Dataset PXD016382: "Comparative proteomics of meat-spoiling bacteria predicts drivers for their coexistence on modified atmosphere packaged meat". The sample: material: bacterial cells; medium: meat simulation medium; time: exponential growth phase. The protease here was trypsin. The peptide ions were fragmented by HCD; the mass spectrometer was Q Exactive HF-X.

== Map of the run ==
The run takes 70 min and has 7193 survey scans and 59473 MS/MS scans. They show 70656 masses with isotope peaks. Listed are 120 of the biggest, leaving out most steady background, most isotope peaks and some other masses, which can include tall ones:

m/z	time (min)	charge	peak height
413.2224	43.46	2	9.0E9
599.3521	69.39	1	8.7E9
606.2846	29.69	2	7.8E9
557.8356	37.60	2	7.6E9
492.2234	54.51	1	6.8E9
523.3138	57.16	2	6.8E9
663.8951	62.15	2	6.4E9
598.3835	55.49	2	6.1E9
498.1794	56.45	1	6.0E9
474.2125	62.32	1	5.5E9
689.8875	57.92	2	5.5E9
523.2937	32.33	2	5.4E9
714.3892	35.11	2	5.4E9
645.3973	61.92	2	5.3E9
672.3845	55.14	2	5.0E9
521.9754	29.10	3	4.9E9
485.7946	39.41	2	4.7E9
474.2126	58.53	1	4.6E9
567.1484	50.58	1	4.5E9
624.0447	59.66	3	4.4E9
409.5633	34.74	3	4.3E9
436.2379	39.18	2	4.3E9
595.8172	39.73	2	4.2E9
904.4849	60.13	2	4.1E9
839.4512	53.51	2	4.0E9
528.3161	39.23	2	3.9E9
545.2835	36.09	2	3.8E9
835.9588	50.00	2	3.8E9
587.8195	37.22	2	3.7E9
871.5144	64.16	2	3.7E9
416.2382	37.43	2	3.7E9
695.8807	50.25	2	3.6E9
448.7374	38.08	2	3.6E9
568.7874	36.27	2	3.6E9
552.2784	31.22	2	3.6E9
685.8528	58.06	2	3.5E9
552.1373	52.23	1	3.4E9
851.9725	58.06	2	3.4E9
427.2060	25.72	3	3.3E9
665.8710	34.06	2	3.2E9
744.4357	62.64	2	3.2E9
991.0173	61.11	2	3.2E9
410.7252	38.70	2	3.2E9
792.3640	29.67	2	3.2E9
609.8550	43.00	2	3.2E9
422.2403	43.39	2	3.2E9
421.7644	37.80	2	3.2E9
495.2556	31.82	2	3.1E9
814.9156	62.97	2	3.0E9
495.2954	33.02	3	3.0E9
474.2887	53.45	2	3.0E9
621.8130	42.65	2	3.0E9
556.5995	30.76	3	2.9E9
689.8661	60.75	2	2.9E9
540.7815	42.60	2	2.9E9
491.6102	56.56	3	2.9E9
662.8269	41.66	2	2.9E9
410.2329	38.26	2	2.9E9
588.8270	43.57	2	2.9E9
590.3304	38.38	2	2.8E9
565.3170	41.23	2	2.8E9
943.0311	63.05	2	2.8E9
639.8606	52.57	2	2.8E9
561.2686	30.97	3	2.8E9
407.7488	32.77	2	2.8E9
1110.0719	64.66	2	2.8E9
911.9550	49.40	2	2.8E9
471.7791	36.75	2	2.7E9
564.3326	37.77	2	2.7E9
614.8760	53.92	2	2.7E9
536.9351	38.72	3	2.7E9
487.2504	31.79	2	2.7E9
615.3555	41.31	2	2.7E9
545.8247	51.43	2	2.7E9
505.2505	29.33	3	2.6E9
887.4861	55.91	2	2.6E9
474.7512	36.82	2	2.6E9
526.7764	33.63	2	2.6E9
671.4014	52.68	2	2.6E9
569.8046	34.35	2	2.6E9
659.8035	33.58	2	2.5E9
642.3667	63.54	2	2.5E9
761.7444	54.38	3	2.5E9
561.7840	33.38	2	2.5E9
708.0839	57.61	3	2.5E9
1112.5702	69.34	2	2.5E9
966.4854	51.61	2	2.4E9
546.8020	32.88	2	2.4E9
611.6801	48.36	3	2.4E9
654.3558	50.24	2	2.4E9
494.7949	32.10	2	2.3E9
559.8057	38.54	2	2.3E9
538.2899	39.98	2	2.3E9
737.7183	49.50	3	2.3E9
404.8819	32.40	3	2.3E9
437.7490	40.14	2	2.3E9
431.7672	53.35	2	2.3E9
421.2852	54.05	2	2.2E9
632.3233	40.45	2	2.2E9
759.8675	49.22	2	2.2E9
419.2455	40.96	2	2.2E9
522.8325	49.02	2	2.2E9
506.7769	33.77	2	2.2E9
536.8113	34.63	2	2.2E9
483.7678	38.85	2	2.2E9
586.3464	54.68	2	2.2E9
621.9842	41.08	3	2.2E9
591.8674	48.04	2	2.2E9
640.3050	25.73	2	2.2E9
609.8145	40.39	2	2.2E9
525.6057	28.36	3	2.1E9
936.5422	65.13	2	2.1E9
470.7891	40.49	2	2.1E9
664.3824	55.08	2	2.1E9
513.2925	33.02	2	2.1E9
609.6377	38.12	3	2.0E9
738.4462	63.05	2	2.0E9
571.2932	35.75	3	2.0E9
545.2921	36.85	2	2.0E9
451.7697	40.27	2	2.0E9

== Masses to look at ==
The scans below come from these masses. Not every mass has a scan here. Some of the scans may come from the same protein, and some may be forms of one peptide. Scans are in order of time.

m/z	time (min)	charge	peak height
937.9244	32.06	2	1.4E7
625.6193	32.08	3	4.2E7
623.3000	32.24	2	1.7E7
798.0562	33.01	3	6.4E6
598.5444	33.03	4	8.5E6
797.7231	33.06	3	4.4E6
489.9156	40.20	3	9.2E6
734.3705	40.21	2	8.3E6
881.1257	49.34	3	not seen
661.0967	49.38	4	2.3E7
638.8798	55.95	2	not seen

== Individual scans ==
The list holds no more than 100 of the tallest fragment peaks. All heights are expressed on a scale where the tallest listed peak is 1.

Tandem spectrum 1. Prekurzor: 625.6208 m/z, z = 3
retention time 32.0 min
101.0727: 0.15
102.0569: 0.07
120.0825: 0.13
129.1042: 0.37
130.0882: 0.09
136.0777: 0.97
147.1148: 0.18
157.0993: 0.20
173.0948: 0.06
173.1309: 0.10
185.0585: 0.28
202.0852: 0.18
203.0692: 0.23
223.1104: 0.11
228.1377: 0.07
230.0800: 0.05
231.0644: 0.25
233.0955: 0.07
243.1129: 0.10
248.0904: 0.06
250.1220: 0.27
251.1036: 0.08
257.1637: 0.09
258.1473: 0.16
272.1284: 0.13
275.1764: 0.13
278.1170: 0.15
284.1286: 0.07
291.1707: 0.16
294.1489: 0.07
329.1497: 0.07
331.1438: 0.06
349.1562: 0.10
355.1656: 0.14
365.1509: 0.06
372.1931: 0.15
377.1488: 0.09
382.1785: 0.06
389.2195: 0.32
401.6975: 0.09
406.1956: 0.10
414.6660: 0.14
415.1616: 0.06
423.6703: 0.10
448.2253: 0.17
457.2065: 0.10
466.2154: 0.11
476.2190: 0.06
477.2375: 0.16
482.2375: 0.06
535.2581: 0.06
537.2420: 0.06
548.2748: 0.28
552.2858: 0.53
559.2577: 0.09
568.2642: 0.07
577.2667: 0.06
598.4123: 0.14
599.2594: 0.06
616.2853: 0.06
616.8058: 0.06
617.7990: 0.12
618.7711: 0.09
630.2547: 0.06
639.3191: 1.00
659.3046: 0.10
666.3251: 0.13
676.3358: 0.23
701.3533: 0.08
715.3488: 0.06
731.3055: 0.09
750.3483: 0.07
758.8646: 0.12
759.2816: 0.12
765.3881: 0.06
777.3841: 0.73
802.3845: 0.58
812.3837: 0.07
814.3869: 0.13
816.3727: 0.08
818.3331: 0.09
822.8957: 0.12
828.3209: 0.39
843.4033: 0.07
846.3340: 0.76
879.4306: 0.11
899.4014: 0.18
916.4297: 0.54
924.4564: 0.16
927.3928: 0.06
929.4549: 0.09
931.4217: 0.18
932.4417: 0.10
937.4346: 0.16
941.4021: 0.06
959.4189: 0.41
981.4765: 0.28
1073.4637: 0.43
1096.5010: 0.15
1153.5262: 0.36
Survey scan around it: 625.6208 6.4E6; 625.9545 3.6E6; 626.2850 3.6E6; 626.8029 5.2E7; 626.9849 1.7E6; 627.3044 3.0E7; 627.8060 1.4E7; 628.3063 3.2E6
Possible identities:
1. DDQDRESINYSYNQK (confidence 99%)
Source protein: DUF1093 domain-containing protein (CKN69_01785, A0A2R7ZZC0)
Peaks accounted for:
y1 +K 147.1148
y2 +Q 275.1764
y3 +N 389.2195
y4 +Y 552.2858
y5 +S 639.3191
y6 +Y 802.3845
y6(2+) 401.6975
y7 +N 916.4297
y11(2+) 701.3533
y12(2+) +D 758.8646
y13(2+) +Q 822.8957
b2 +DD 231.0644
b5 +QDR 630.2547
b7 +ES 846.3340
b7(2+) 423.6703
b8 +I 959.4189
b9 +N 1073.4637
b10(2+) +Y 618.7711
y1-18 129.1042
y1-17 130.0882
y2-18 257.1637
y2-17 258.1473
y3-17 372.1931
y4-17 535.2581
y7-17 899.4014
y12-17(2+) 750.3483
y13-17(2+) 814.3869
b7-18 828.3209
b7-18(2+) 414.6660
b7-17(2+) 415.1616
b8-18 941.4021
a2 203.0692
a7 818.3331
a8 931.4217
int. YS-28 223.1104
int. IN 228.1377
int. YS-18 233.0955
int. NQ 243.1129
int. NY-28 250.1220
int. YS 251.1036
int. NY 278.1170
int. NYS 365.1509
immonium Q 101.0727
immonium E 102.0569
immonium Y 136.0777

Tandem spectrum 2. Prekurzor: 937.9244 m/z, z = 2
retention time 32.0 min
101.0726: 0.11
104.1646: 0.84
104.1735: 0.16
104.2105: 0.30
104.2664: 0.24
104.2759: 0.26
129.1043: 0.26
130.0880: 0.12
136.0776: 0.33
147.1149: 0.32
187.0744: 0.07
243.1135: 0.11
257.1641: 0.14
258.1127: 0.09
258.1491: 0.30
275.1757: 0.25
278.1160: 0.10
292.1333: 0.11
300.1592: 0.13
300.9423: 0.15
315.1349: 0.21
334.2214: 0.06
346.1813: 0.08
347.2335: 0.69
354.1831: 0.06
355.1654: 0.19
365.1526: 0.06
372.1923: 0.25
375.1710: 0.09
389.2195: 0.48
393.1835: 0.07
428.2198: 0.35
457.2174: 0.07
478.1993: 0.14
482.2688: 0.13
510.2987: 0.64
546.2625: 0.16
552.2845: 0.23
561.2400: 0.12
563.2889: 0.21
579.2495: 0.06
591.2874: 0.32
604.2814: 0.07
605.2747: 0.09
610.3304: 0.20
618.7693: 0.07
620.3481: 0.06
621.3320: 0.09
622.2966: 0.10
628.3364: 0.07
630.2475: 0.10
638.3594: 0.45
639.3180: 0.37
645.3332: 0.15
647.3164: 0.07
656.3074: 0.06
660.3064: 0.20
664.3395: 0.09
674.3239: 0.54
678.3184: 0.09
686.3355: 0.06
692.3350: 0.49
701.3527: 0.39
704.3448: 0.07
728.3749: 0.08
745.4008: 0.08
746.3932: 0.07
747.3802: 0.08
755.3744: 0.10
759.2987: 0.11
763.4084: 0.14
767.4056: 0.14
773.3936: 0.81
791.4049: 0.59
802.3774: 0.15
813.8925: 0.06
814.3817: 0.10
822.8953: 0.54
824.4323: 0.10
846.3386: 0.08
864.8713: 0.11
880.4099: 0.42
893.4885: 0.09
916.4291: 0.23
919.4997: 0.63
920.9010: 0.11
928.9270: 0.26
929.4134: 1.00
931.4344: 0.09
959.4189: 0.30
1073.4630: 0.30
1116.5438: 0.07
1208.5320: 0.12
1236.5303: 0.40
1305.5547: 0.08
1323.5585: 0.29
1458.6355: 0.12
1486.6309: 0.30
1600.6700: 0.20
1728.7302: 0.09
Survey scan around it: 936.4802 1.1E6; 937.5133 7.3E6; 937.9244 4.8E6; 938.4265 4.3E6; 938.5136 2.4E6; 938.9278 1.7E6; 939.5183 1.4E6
Same neutral mass as scan 1, in a different charge state and at about the same time. The peaks in common include that scan's y2, y3, y4, y5, y6, y7, y11(2+) and y13(2+).
Possible identities:
1. DDQDRESINYSYNQK (confidence 99%)
Source protein: DUF1093 domain-containing protein (CKN69_01785, A0A2R7ZZC0)
Peaks accounted for:
y1 +K 147.1149
y2 +Q 275.1757
y3 +N 389.2195
y4 +Y 552.2845
y5 +S 639.3180
y6 +Y 802.3774
y7 +N 916.4291
y9 +SI 1116.5438
y11(2+) +RE 701.3527
y13(2+) +QD 822.8953
y14(2+) +D 880.4099
b6 759.2987
b7 +S 846.3386
b8 +I 959.4189
b9 +N 1073.4630
b10 +Y 1236.5303
b10(2+) 618.7693
b11 +S 1323.5585
b12 +Y 1486.6309
b13 +N 1600.6700
b14 +Q 1728.7302
b14(2+) 864.8713
y1-18 129.1043
y1-17 130.0880
y2-18 257.1641
y2-17 258.1491
y3-17 372.1923
y5-17 622.2966
y13-18(2+) 813.8925
y13-17(2+) 814.3817
b11-18 1305.5547
a10 1208.5320
a12 1458.6355
p-18(2+) 928.9270
p-17(2+) 929.4134
int. NYS 365.1526
immonium Q 101.0726
immonium Y 136.0776

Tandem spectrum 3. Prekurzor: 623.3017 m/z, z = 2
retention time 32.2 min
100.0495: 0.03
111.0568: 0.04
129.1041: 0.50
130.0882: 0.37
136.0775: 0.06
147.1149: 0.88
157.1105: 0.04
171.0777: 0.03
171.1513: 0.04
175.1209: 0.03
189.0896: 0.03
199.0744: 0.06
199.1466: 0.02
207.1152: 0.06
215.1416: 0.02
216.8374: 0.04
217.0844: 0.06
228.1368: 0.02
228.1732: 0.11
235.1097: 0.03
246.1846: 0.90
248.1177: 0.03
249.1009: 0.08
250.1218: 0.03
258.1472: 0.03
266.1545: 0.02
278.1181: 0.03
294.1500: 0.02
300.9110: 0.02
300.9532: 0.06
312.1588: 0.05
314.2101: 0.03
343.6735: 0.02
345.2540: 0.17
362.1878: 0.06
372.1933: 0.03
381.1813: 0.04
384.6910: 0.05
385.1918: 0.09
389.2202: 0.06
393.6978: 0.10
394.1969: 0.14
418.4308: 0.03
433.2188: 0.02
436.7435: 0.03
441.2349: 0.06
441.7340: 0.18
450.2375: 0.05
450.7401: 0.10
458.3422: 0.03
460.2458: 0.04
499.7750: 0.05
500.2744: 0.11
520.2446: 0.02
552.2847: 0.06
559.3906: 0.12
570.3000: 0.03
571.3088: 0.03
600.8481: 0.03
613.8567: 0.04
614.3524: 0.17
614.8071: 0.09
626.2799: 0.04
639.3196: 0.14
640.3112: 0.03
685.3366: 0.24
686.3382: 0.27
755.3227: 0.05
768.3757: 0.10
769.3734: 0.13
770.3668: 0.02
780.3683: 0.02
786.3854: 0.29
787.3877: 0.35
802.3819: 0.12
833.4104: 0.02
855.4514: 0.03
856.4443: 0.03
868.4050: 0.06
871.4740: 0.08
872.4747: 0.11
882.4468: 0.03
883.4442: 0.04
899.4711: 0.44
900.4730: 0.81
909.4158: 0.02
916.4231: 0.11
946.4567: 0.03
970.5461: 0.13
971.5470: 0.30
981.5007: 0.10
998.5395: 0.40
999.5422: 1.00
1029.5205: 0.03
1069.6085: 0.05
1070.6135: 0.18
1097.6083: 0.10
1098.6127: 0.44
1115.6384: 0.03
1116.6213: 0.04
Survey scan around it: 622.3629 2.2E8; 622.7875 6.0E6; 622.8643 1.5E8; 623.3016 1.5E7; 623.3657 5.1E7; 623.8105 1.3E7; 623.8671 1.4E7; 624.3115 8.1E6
Relative to scan 2, this peptide measures about 629.25 Da lighter. Recurring here: that scan's y1, y3, y4, y5, y6 and y7.
Possible identities:
1. ESINYSYNQK (confidence 99%)
Source protein: DUF1093 domain-containing protein (CKN69_01785, A0A2R7ZZC0)
Peaks accounted for:
y1 +K 147.1149
y3 +NQ 389.2202
y4 +Y 552.2847
y5 +S 639.3196
y6 +Y 802.3819
y7 +N 916.4231
y8 +I 1029.5205
b2 +ES 217.0844
y1-18 129.1041
y1-17 130.0882
y2-17 258.1472
y3-17 372.1933
b2-18 199.0744
b3-18 312.1588
a2 189.0896
immonium Y 136.0775
Further peaks fit a co-eluting peptide: RVANEDTLVVK (2+), giving y2 246.1846, y3 345.2540, y4 458.3422, y5 559.3906, b6 685.3366, b7 786.3854, b8 899.4711, b9 998.5395, b10 1097.6083

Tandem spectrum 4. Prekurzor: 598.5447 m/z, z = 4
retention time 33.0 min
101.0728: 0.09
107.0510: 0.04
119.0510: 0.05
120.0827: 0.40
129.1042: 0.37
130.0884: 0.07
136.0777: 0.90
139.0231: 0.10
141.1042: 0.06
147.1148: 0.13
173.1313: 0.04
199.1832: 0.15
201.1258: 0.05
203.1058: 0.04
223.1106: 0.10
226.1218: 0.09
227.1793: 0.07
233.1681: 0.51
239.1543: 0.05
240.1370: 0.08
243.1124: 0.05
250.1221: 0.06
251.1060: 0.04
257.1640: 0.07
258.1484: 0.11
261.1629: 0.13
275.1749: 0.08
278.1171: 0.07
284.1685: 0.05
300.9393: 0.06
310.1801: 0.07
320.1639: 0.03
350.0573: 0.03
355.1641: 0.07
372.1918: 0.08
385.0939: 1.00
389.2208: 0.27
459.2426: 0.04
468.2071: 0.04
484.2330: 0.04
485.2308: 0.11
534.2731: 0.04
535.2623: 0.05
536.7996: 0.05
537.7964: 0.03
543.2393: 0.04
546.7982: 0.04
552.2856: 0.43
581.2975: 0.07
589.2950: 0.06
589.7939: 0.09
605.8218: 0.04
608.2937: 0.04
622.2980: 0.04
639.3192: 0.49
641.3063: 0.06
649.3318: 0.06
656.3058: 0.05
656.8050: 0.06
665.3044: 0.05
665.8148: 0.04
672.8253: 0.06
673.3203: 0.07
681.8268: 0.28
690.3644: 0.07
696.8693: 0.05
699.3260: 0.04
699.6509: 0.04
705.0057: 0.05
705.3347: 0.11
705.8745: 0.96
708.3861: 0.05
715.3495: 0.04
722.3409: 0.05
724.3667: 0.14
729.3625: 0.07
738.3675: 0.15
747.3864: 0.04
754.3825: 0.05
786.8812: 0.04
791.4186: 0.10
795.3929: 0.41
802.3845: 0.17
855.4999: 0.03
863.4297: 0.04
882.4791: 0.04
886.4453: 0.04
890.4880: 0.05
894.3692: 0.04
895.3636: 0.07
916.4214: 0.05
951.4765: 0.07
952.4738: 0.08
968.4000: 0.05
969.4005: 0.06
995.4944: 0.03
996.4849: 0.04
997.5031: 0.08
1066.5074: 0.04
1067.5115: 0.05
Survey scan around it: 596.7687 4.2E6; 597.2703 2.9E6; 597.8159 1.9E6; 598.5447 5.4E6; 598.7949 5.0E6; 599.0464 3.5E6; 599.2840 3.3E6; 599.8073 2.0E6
Compared with scan 1, this peptide measures about 516.31 Da heavier. Recurring here: that scan's y1, y2, y4, y5, y6 and y7. Shifted by that mass, divided by the ion's charge: that scan's b7(2+) to 681.8268 (b11(2+) here).
Possible identities:
1. FIQKDDQDRESINYSYNQK (confidence 99%)
Source protein: DUF1093 domain-containing protein (CKN69_01785, A0A2R7ZZC0)
Peaks accounted for:
y1 +K 147.1148
y2 +Q 275.1749
y4 +YN 552.2856
y5 +S 639.3192
y5(2+) 320.1639
y6 +Y 802.3845
y7 +N 916.4214
b2 +FI 261.1629
b3 +Q 389.2208
b11(2+) 681.8268
b12(2+) +I 738.3675
b13(2+) +N 795.3929
y1-18 129.1042
y1-17 130.0884
y2-18 257.1640
y2-17 258.1484
y4-18 534.2731
y4-17 535.2623
b6-18 729.3625
b11-18(2+) 672.8253
b11-17(2+) 673.3203
b13-17(2+) 786.8812
a2 233.1681
int. SI-28 173.1313
int. SI 201.1258
int. YS-28 223.1106
int. NQ 243.1124
int. NY-28 250.1221
int. YS 251.1060
int. NY 278.1171
int. QKD 372.1918
immonium Q 101.0728
immonium F 120.0827
immonium Y 136.0777

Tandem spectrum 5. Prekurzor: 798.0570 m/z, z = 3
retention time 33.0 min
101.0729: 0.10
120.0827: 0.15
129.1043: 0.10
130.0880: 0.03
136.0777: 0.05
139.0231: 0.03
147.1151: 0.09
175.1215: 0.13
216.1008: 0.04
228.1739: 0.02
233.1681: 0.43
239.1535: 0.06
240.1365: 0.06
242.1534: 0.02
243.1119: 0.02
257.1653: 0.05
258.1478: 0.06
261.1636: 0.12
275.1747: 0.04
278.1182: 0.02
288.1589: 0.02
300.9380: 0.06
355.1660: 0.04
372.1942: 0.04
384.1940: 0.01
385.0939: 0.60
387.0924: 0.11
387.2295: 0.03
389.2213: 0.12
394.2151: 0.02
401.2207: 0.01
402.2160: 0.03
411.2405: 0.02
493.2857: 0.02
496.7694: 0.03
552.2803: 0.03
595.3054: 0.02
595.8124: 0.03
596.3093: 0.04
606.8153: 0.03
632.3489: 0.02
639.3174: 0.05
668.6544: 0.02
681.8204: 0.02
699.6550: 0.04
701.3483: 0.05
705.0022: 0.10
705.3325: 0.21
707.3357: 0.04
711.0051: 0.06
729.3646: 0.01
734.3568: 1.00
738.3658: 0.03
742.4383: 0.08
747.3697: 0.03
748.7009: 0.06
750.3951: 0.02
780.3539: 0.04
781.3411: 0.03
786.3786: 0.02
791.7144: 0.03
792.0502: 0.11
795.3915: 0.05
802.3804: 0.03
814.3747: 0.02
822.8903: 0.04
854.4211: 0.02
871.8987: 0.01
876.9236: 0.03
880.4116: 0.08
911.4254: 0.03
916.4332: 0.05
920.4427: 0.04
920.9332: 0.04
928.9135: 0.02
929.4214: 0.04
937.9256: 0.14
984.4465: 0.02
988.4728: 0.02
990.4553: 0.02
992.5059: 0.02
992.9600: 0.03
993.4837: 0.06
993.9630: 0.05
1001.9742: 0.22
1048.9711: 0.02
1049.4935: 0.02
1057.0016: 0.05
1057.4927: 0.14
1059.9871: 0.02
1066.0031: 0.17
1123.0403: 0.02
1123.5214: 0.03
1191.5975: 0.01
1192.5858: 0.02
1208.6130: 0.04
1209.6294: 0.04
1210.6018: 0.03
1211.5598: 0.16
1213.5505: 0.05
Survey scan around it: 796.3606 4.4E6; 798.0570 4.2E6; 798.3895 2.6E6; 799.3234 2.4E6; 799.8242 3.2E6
Possible identities:
1. FIQKDDQDRESINYSYNQK selected as M+1 (confidence 99%)
Source protein: DUF1093 domain-containing protein (CKN69_01785, A0A2R7ZZC0)
Peaks accounted for:
y1 +K 147.1151
y2 +Q 275.1747
y4 +YN 552.2803
y5 +S 639.3174
y6 +Y 802.3804
y7 +N 916.4332
y11(2+) 701.3483
y13(2+) +QD 822.8903
y14(2+) +D 880.4116
y15(2+) +D 937.9256
y17(2+) +QK 1066.0031
y17(3+) 711.0051
y18(3+) +I 748.7009
b2 +FI 261.1636
b3 +Q 389.2213
b5 +KD 632.3489
b6 +D 747.3697
b8 +QD 990.4553
b11(2+) +RES 681.8204
b12(2+) +I 738.3658
b13(2+) +N 795.3915
b14(2+) +Y 876.9236
b15(2+) +S 920.4427
b16(2+) +Y 1001.9742
b18(2+) +NQ 1123.0403
y1-18 129.1043
y1-17 130.0880
y2-18 257.1653
y2-17 258.1478
y13-17(2+) 814.3747
y14-17(2+) 871.8987
y15-18(2+) 928.9135
y15-17(2+) 929.4214
y17-18(2+) 1057.0016
y17-17(2+) 1057.4927
b3-17 372.1942
b6-18 729.3646
b13-18(2+) 786.3786
b15-18(2+) 911.4254
b16-18(2+) 992.9600
a2 233.1681
p-18(3+) 791.7144
p-17(3+) 792.0502
immonium Q 101.0729
immonium F 120.0827
immonium Y 136.0777

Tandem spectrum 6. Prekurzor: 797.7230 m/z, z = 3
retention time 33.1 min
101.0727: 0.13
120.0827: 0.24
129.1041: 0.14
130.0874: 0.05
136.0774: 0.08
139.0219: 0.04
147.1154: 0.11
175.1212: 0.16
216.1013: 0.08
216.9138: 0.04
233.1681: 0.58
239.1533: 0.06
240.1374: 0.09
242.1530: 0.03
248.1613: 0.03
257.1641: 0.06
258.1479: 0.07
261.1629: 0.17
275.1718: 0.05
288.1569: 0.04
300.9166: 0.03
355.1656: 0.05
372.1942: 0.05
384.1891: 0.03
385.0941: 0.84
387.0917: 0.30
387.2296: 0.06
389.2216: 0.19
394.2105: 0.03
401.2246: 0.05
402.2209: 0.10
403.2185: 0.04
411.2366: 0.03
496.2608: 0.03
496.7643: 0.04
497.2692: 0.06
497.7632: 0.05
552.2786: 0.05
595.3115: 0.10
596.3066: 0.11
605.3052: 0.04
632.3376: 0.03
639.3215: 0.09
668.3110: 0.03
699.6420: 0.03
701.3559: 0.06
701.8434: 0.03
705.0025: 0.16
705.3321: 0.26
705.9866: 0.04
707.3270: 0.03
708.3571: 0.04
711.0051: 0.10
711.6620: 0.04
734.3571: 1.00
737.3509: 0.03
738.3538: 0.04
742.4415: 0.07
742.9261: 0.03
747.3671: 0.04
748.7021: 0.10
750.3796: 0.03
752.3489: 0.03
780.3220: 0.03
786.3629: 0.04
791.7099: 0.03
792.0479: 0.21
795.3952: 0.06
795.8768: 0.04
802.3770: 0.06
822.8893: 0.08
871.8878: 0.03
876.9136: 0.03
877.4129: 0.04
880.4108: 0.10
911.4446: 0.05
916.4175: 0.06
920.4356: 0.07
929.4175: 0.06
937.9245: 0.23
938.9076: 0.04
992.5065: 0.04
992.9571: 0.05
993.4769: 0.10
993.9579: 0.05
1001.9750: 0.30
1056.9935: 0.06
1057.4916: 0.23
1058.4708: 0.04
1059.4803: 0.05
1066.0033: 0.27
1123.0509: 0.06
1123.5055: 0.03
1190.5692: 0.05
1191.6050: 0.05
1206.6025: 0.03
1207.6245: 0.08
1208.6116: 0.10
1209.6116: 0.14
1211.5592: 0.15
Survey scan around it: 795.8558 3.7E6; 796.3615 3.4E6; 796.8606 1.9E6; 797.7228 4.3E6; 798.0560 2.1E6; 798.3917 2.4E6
The same neutral mass as scan 4, in a different charge state and at about the same time. Recurring here: that scan's b12(2+), b13(2+), y1, y2, y4, y5, y6 and y7.
Possible identities:
1. FIQKDDQDRESINYSYNQK (confidence 99%)
Source protein: DUF1093 domain-containing protein (CKN69_01785, A0A2R7ZZC0)
Peaks accounted for:
y1 +K 147.1154
y2 +Q 275.1718
y4 +YN 552.2786
y5 +S 639.3215
y6 +Y 802.3770
y7 +N 916.4175
y11(2+) 701.3559
y13(2+) +QD 822.8893
y14(2+) +D 880.4108
y15(2+) +D 937.9245
y16(3+) +K 668.3110
y17(2+) +Q 1066.0033
b2 +FI 261.1629
b3 +Q 389.2216
b5 +KD 632.3376
b6 +D 747.3671
b12(2+) 738.3538
b13(2+) +N 795.3952
b14(2+) +Y 876.9136
b15(2+) +S 920.4356
b16(2+) +Y 1001.9750
y1-18 129.1041
y1-17 130.0874
y2-18 257.1641
y2-17 258.1479
y14-17(2+) 871.8878
y15-17(2+) 929.4175
y17-18(2+) 1056.9935
y17-17(2+) 1057.4916
b3-17 372.1942
b13-18(2+) 786.3629
b15-18(2+) 911.4446
b16-18(2+) 992.9571
a2 233.1681
p-18(3+) 791.7099
p-17(3+) 792.0479
immonium Q 101.0727
immonium F 120.0827
immonium Y 136.0774
b14(2+) M+1 877.4129

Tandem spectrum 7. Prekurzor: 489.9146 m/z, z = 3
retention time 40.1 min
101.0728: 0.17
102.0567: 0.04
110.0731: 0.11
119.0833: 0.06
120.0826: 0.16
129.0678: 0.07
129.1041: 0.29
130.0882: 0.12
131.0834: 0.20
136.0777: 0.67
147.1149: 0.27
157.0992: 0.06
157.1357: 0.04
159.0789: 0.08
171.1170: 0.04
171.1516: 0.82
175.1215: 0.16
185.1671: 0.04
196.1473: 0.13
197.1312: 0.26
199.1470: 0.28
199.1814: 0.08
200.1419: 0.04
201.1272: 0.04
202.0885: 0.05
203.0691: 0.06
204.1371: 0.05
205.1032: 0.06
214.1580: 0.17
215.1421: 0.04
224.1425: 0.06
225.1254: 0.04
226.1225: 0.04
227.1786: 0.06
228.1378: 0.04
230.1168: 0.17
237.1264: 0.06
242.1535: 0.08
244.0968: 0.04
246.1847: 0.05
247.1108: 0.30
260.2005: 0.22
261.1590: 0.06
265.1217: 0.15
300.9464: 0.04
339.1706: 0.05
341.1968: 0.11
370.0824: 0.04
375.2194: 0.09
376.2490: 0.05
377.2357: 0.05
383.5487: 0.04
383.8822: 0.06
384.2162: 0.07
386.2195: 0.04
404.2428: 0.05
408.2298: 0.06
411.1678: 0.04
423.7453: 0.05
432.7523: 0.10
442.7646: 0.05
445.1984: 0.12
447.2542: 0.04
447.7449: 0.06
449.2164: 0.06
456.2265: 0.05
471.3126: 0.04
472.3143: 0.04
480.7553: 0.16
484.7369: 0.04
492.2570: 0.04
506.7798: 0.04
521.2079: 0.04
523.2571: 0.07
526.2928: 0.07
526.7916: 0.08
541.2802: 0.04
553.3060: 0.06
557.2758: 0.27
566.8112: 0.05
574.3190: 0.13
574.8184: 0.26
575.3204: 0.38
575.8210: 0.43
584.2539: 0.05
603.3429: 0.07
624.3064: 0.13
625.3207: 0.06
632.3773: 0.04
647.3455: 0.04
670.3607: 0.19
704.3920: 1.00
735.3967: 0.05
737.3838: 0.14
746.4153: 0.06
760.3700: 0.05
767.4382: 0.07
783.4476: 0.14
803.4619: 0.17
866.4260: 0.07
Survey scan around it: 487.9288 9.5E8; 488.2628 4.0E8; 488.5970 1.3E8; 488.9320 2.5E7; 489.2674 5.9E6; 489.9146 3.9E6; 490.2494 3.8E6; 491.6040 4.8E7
Possible identities:
1. EYYTQIITDGHK (confidence 99%)
Source protein: DUF1093 domain-containing protein (CKN69_01785, A0A2R7ZZC0)
Peaks accounted for:
y1 +K 147.1149
y3 +GH 341.1968
y4 +D 456.2265
y5 +T 557.2758
y6 +I 670.3607
y7 +I 783.4476
y9(2+) +TQ 506.7798
y1-18 129.1041
y1-17 130.0882
y8-18(2+) 447.2542
y8-17(2+) 447.7449
a1 102.0567
a2 265.1217
immonium Q 101.0728
immonium H 110.0731
immonium Y 136.0777

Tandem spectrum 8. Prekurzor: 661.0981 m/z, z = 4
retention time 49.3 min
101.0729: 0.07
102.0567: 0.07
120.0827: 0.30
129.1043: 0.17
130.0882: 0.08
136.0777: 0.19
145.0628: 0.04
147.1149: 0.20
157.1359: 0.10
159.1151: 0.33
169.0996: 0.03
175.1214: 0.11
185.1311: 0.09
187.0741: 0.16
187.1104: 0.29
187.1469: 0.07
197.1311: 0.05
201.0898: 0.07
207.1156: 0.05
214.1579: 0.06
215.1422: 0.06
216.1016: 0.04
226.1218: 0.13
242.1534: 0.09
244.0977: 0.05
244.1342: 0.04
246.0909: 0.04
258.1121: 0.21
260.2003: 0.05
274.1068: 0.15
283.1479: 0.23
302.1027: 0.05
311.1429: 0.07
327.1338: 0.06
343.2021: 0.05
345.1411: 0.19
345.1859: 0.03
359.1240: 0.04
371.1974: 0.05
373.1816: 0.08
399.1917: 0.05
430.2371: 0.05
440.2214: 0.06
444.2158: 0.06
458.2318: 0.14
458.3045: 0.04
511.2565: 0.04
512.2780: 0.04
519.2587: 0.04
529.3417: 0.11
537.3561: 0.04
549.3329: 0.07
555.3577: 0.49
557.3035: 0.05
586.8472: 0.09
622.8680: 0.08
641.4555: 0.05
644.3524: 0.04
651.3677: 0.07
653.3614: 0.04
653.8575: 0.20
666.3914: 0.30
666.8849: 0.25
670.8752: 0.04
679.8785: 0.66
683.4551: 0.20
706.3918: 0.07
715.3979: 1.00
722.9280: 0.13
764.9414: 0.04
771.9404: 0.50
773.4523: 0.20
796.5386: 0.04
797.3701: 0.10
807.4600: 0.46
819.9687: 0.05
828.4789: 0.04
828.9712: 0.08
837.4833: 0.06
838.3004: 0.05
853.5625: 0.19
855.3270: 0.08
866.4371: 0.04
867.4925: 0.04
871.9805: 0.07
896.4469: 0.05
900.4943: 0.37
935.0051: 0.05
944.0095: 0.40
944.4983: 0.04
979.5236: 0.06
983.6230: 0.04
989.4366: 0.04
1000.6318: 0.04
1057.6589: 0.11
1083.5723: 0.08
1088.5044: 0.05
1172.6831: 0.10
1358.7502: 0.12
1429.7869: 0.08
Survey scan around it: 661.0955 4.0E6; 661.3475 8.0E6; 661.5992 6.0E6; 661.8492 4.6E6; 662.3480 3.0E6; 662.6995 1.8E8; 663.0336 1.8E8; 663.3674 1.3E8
Possible identities:
1. FYNEDGELQTLSFNGGLDRPLKK (confidence 90%)
Source protein: DUF1093 domain-containing protein (CKN69_01785, A0A2R7ZZC0)
Peaks accounted for:
y1 +K 147.1149
y5 641.4555
y9 983.6230
y10(2+) +N 549.3329
y11(2+) +F 622.8680
y12(2+) +S 666.3914
y13(2+) +L 722.9280
y14(2+) +T 773.4523
y15(2+) +Q 837.4833
b2 +FY 311.1429
b7 855.3270
y1-18 129.1043
y1-17 130.0882
y14-17(2+) 764.9414
y15-18(2+) 828.4789
y15-17(2+) 828.9712
b7-17 838.3004
a2 283.1479
immonium Q 101.0729
immonium E 102.0567
immonium F 120.0827
immonium Y 136.0777

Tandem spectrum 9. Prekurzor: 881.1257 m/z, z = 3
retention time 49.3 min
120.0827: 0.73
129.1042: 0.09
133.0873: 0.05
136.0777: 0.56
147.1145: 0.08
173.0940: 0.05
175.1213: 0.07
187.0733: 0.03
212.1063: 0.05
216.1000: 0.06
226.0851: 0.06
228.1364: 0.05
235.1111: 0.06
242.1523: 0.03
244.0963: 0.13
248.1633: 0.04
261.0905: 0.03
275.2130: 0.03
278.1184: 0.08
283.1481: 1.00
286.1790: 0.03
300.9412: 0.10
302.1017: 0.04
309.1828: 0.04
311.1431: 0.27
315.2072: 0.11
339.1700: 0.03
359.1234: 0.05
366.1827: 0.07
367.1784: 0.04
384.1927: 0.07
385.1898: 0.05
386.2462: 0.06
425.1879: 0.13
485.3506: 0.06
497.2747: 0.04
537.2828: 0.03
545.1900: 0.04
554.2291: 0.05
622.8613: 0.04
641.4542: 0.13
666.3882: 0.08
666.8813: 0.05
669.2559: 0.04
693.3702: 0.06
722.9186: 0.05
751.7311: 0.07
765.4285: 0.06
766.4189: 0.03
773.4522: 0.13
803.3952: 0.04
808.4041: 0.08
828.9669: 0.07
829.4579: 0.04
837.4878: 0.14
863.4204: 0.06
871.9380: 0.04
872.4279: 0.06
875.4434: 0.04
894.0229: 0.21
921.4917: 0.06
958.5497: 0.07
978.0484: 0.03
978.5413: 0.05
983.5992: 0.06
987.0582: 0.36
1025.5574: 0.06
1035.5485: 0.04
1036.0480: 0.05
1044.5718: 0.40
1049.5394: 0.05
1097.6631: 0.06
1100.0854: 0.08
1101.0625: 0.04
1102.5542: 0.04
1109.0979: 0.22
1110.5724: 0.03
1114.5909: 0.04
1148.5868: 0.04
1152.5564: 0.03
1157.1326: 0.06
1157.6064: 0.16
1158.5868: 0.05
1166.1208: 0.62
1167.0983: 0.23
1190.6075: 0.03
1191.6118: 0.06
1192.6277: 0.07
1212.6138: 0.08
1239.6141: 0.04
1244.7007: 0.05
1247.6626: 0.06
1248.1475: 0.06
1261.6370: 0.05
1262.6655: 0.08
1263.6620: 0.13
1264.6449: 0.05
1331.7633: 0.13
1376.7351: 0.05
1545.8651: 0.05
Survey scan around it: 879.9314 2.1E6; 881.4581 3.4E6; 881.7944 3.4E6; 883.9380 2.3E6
Same neutral mass as scan 8, in a different charge state and at about the same time. Shared peaks include that scan's b2, y1, y5, y11(2+), y12(2+), y13(2+), y14(2+) and y15(2+).
Possible identities:
1. FYNEDGELQTLSFNGGLDRPLKK (confidence 99%)
Source protein: DUF1093 domain-containing protein (CKN69_01785, A0A2R7ZZC0)
Peaks accounted for:
y1 +K 147.1145
y2 +K 275.2130
y4 +PL 485.3506
y5 +R 641.4542
y9 983.5992
y10 +N 1097.6631
y11 +F 1244.7007
y11(2+) 622.8613
y12 +S 1331.7633
y12(2+) 666.3882
y13(2+) +L 722.9186
y14 +T 1545.8651
y14(2+) 773.4522
y15(2+) +Q 837.4878
y16(2+) +L 894.0229
y17(2+) +E 958.5497
y18(2+) +G 987.0582
y19(2+) +D 1044.5718
y20(2+) +E 1109.0979
y21(2+) +N 1166.1208
y22(2+) +Y 1247.6626
b2 +FY 311.1431
b3 +N 425.1879
b4 +E 554.2291
b5 +D 669.2559
b22(2+) 1248.1475
y1-18 129.1042
y15-17(2+) 828.9669
y18-18(2+) 978.0484
y18-17(2+) 978.5413
y19-18(2+) 1035.5485
y19-17(2+) 1036.0480
y20-18(2+) 1100.0854
y21-18(2+) 1157.1326
y21-17(2+) 1157.6064
b22-17(2+) 1239.6141
a2 283.1481
p-17(3+) 875.4434
int. GE 187.0733
int. NE-28 216.1000
int. NE-18 226.0851
int. GGL 228.1364
int. SF 235.1111
int. LQ 242.1523
int. NE 244.0963
int. YN 278.1184
int. EDG 302.1017
int. NED 359.1234
immonium F 120.0827
immonium Y 136.0777

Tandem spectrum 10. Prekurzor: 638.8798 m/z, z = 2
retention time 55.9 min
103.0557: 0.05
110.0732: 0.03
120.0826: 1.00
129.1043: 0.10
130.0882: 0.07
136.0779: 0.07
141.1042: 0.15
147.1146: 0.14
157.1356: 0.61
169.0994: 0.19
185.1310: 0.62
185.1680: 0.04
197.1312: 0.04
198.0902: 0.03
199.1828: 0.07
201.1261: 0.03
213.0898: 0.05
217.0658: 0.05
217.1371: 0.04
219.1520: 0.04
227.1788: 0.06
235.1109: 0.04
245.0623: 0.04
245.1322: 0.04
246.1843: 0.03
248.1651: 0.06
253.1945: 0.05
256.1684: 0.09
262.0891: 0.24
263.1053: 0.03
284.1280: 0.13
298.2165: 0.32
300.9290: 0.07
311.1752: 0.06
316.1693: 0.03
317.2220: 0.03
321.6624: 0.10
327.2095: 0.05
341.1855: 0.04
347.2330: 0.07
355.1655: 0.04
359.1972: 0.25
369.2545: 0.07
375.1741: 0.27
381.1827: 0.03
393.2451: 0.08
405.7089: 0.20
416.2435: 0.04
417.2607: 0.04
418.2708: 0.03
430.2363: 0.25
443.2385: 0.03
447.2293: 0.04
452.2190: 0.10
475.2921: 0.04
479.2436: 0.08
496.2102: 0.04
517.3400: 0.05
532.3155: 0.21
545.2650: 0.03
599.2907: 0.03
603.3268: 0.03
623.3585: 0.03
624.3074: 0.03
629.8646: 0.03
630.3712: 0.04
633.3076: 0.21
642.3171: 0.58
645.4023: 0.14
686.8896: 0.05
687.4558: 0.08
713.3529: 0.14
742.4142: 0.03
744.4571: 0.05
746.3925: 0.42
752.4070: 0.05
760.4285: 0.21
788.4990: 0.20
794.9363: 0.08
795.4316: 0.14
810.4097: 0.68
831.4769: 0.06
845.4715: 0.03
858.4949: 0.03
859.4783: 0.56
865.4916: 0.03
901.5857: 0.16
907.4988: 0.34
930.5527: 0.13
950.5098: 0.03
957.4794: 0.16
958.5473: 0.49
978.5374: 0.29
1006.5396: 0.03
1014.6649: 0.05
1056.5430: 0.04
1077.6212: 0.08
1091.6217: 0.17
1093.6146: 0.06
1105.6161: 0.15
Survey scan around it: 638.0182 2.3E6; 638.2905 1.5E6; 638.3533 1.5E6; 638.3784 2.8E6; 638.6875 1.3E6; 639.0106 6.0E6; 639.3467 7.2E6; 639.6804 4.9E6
Possible identities:
1. AILAFDLGGTAVK selected as M+1 (confidence 99%)
Source protein: N-acetylmannosamine kinase (CKN69_04200, A0A2R7ZUH3)
Peaks accounted for:
y1 +K 147.1146
y2 +V 246.1843
y3 +A 317.2220
y4 +T 418.2708
y5 +G 475.2921
y6 +G 532.3155
y7 +L 645.4023
y8 +D 760.4285
y9 +F 907.4988
y10 +A 978.5374
y11 +L 1091.6217
b2 +AI 185.1310
b3 +L 298.2165
b4 +A 369.2545
y1-18 129.1043
y1-17 130.0882
y8-18 742.4142
a2 157.1356
p-17(2+) 629.8646
int. LAFD 447.2293
immonium F 120.0826
p-17(2+) M+1 630.3712

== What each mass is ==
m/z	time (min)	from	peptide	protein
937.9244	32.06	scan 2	DDQDRESINYSYNQK	DUF1093 domain-containing protein (A0A2R7ZZC0)
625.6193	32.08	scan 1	DDQDRESINYSYNQK	DUF1093 domain-containing protein (A0A2R7ZZC0)
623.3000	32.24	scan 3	ESINYSYNQK	DUF1093 domain-containing protein (A0A2R7ZZC0)
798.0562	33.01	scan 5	FIQKDDQDRESINYSYNQK selected as M+1	DUF1093 domain-containing protein (A0A2R7ZZC0)
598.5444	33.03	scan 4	FIQKDDQDRESINYSYNQK	DUF1093 domain-containing protein (A0A2R7ZZC0)
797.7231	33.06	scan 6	FIQKDDQDRESINYSYNQK	DUF1093 domain-containing protein (A0A2R7ZZC0)
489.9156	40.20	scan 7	EYYTQIITDGHK	DUF1093 domain-containing protein (A0A2R7ZZC0)
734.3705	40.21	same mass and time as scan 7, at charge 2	EYYTQIITDGHK	DUF1093 domain-containing protein (A0A2R7ZZC0)
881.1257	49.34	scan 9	FYNEDGELQTLSFNGGLDRPLKK	DUF1093 domain-containing protein (A0A2R7ZZC0)
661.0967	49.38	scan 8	FYNEDGELQTLSFNGGLDRPLKK	DUF1093 domain-containing protein (A0A2R7ZZC0)
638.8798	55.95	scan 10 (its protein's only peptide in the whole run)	AILAFDLGGTAVK selected as M+1	N-acetylmannosamine kinase (A0A2R7ZUH3) (rests on one peptide)

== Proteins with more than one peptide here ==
- Scans 1, 2, 3, 4, 5, 6, 7, 8 and 9: 5 peptides of DUF1093 domain-containing protein (CKN69_01785, A0A2R7ZZC0). These scans cover residues 28-81 of its 118 residues.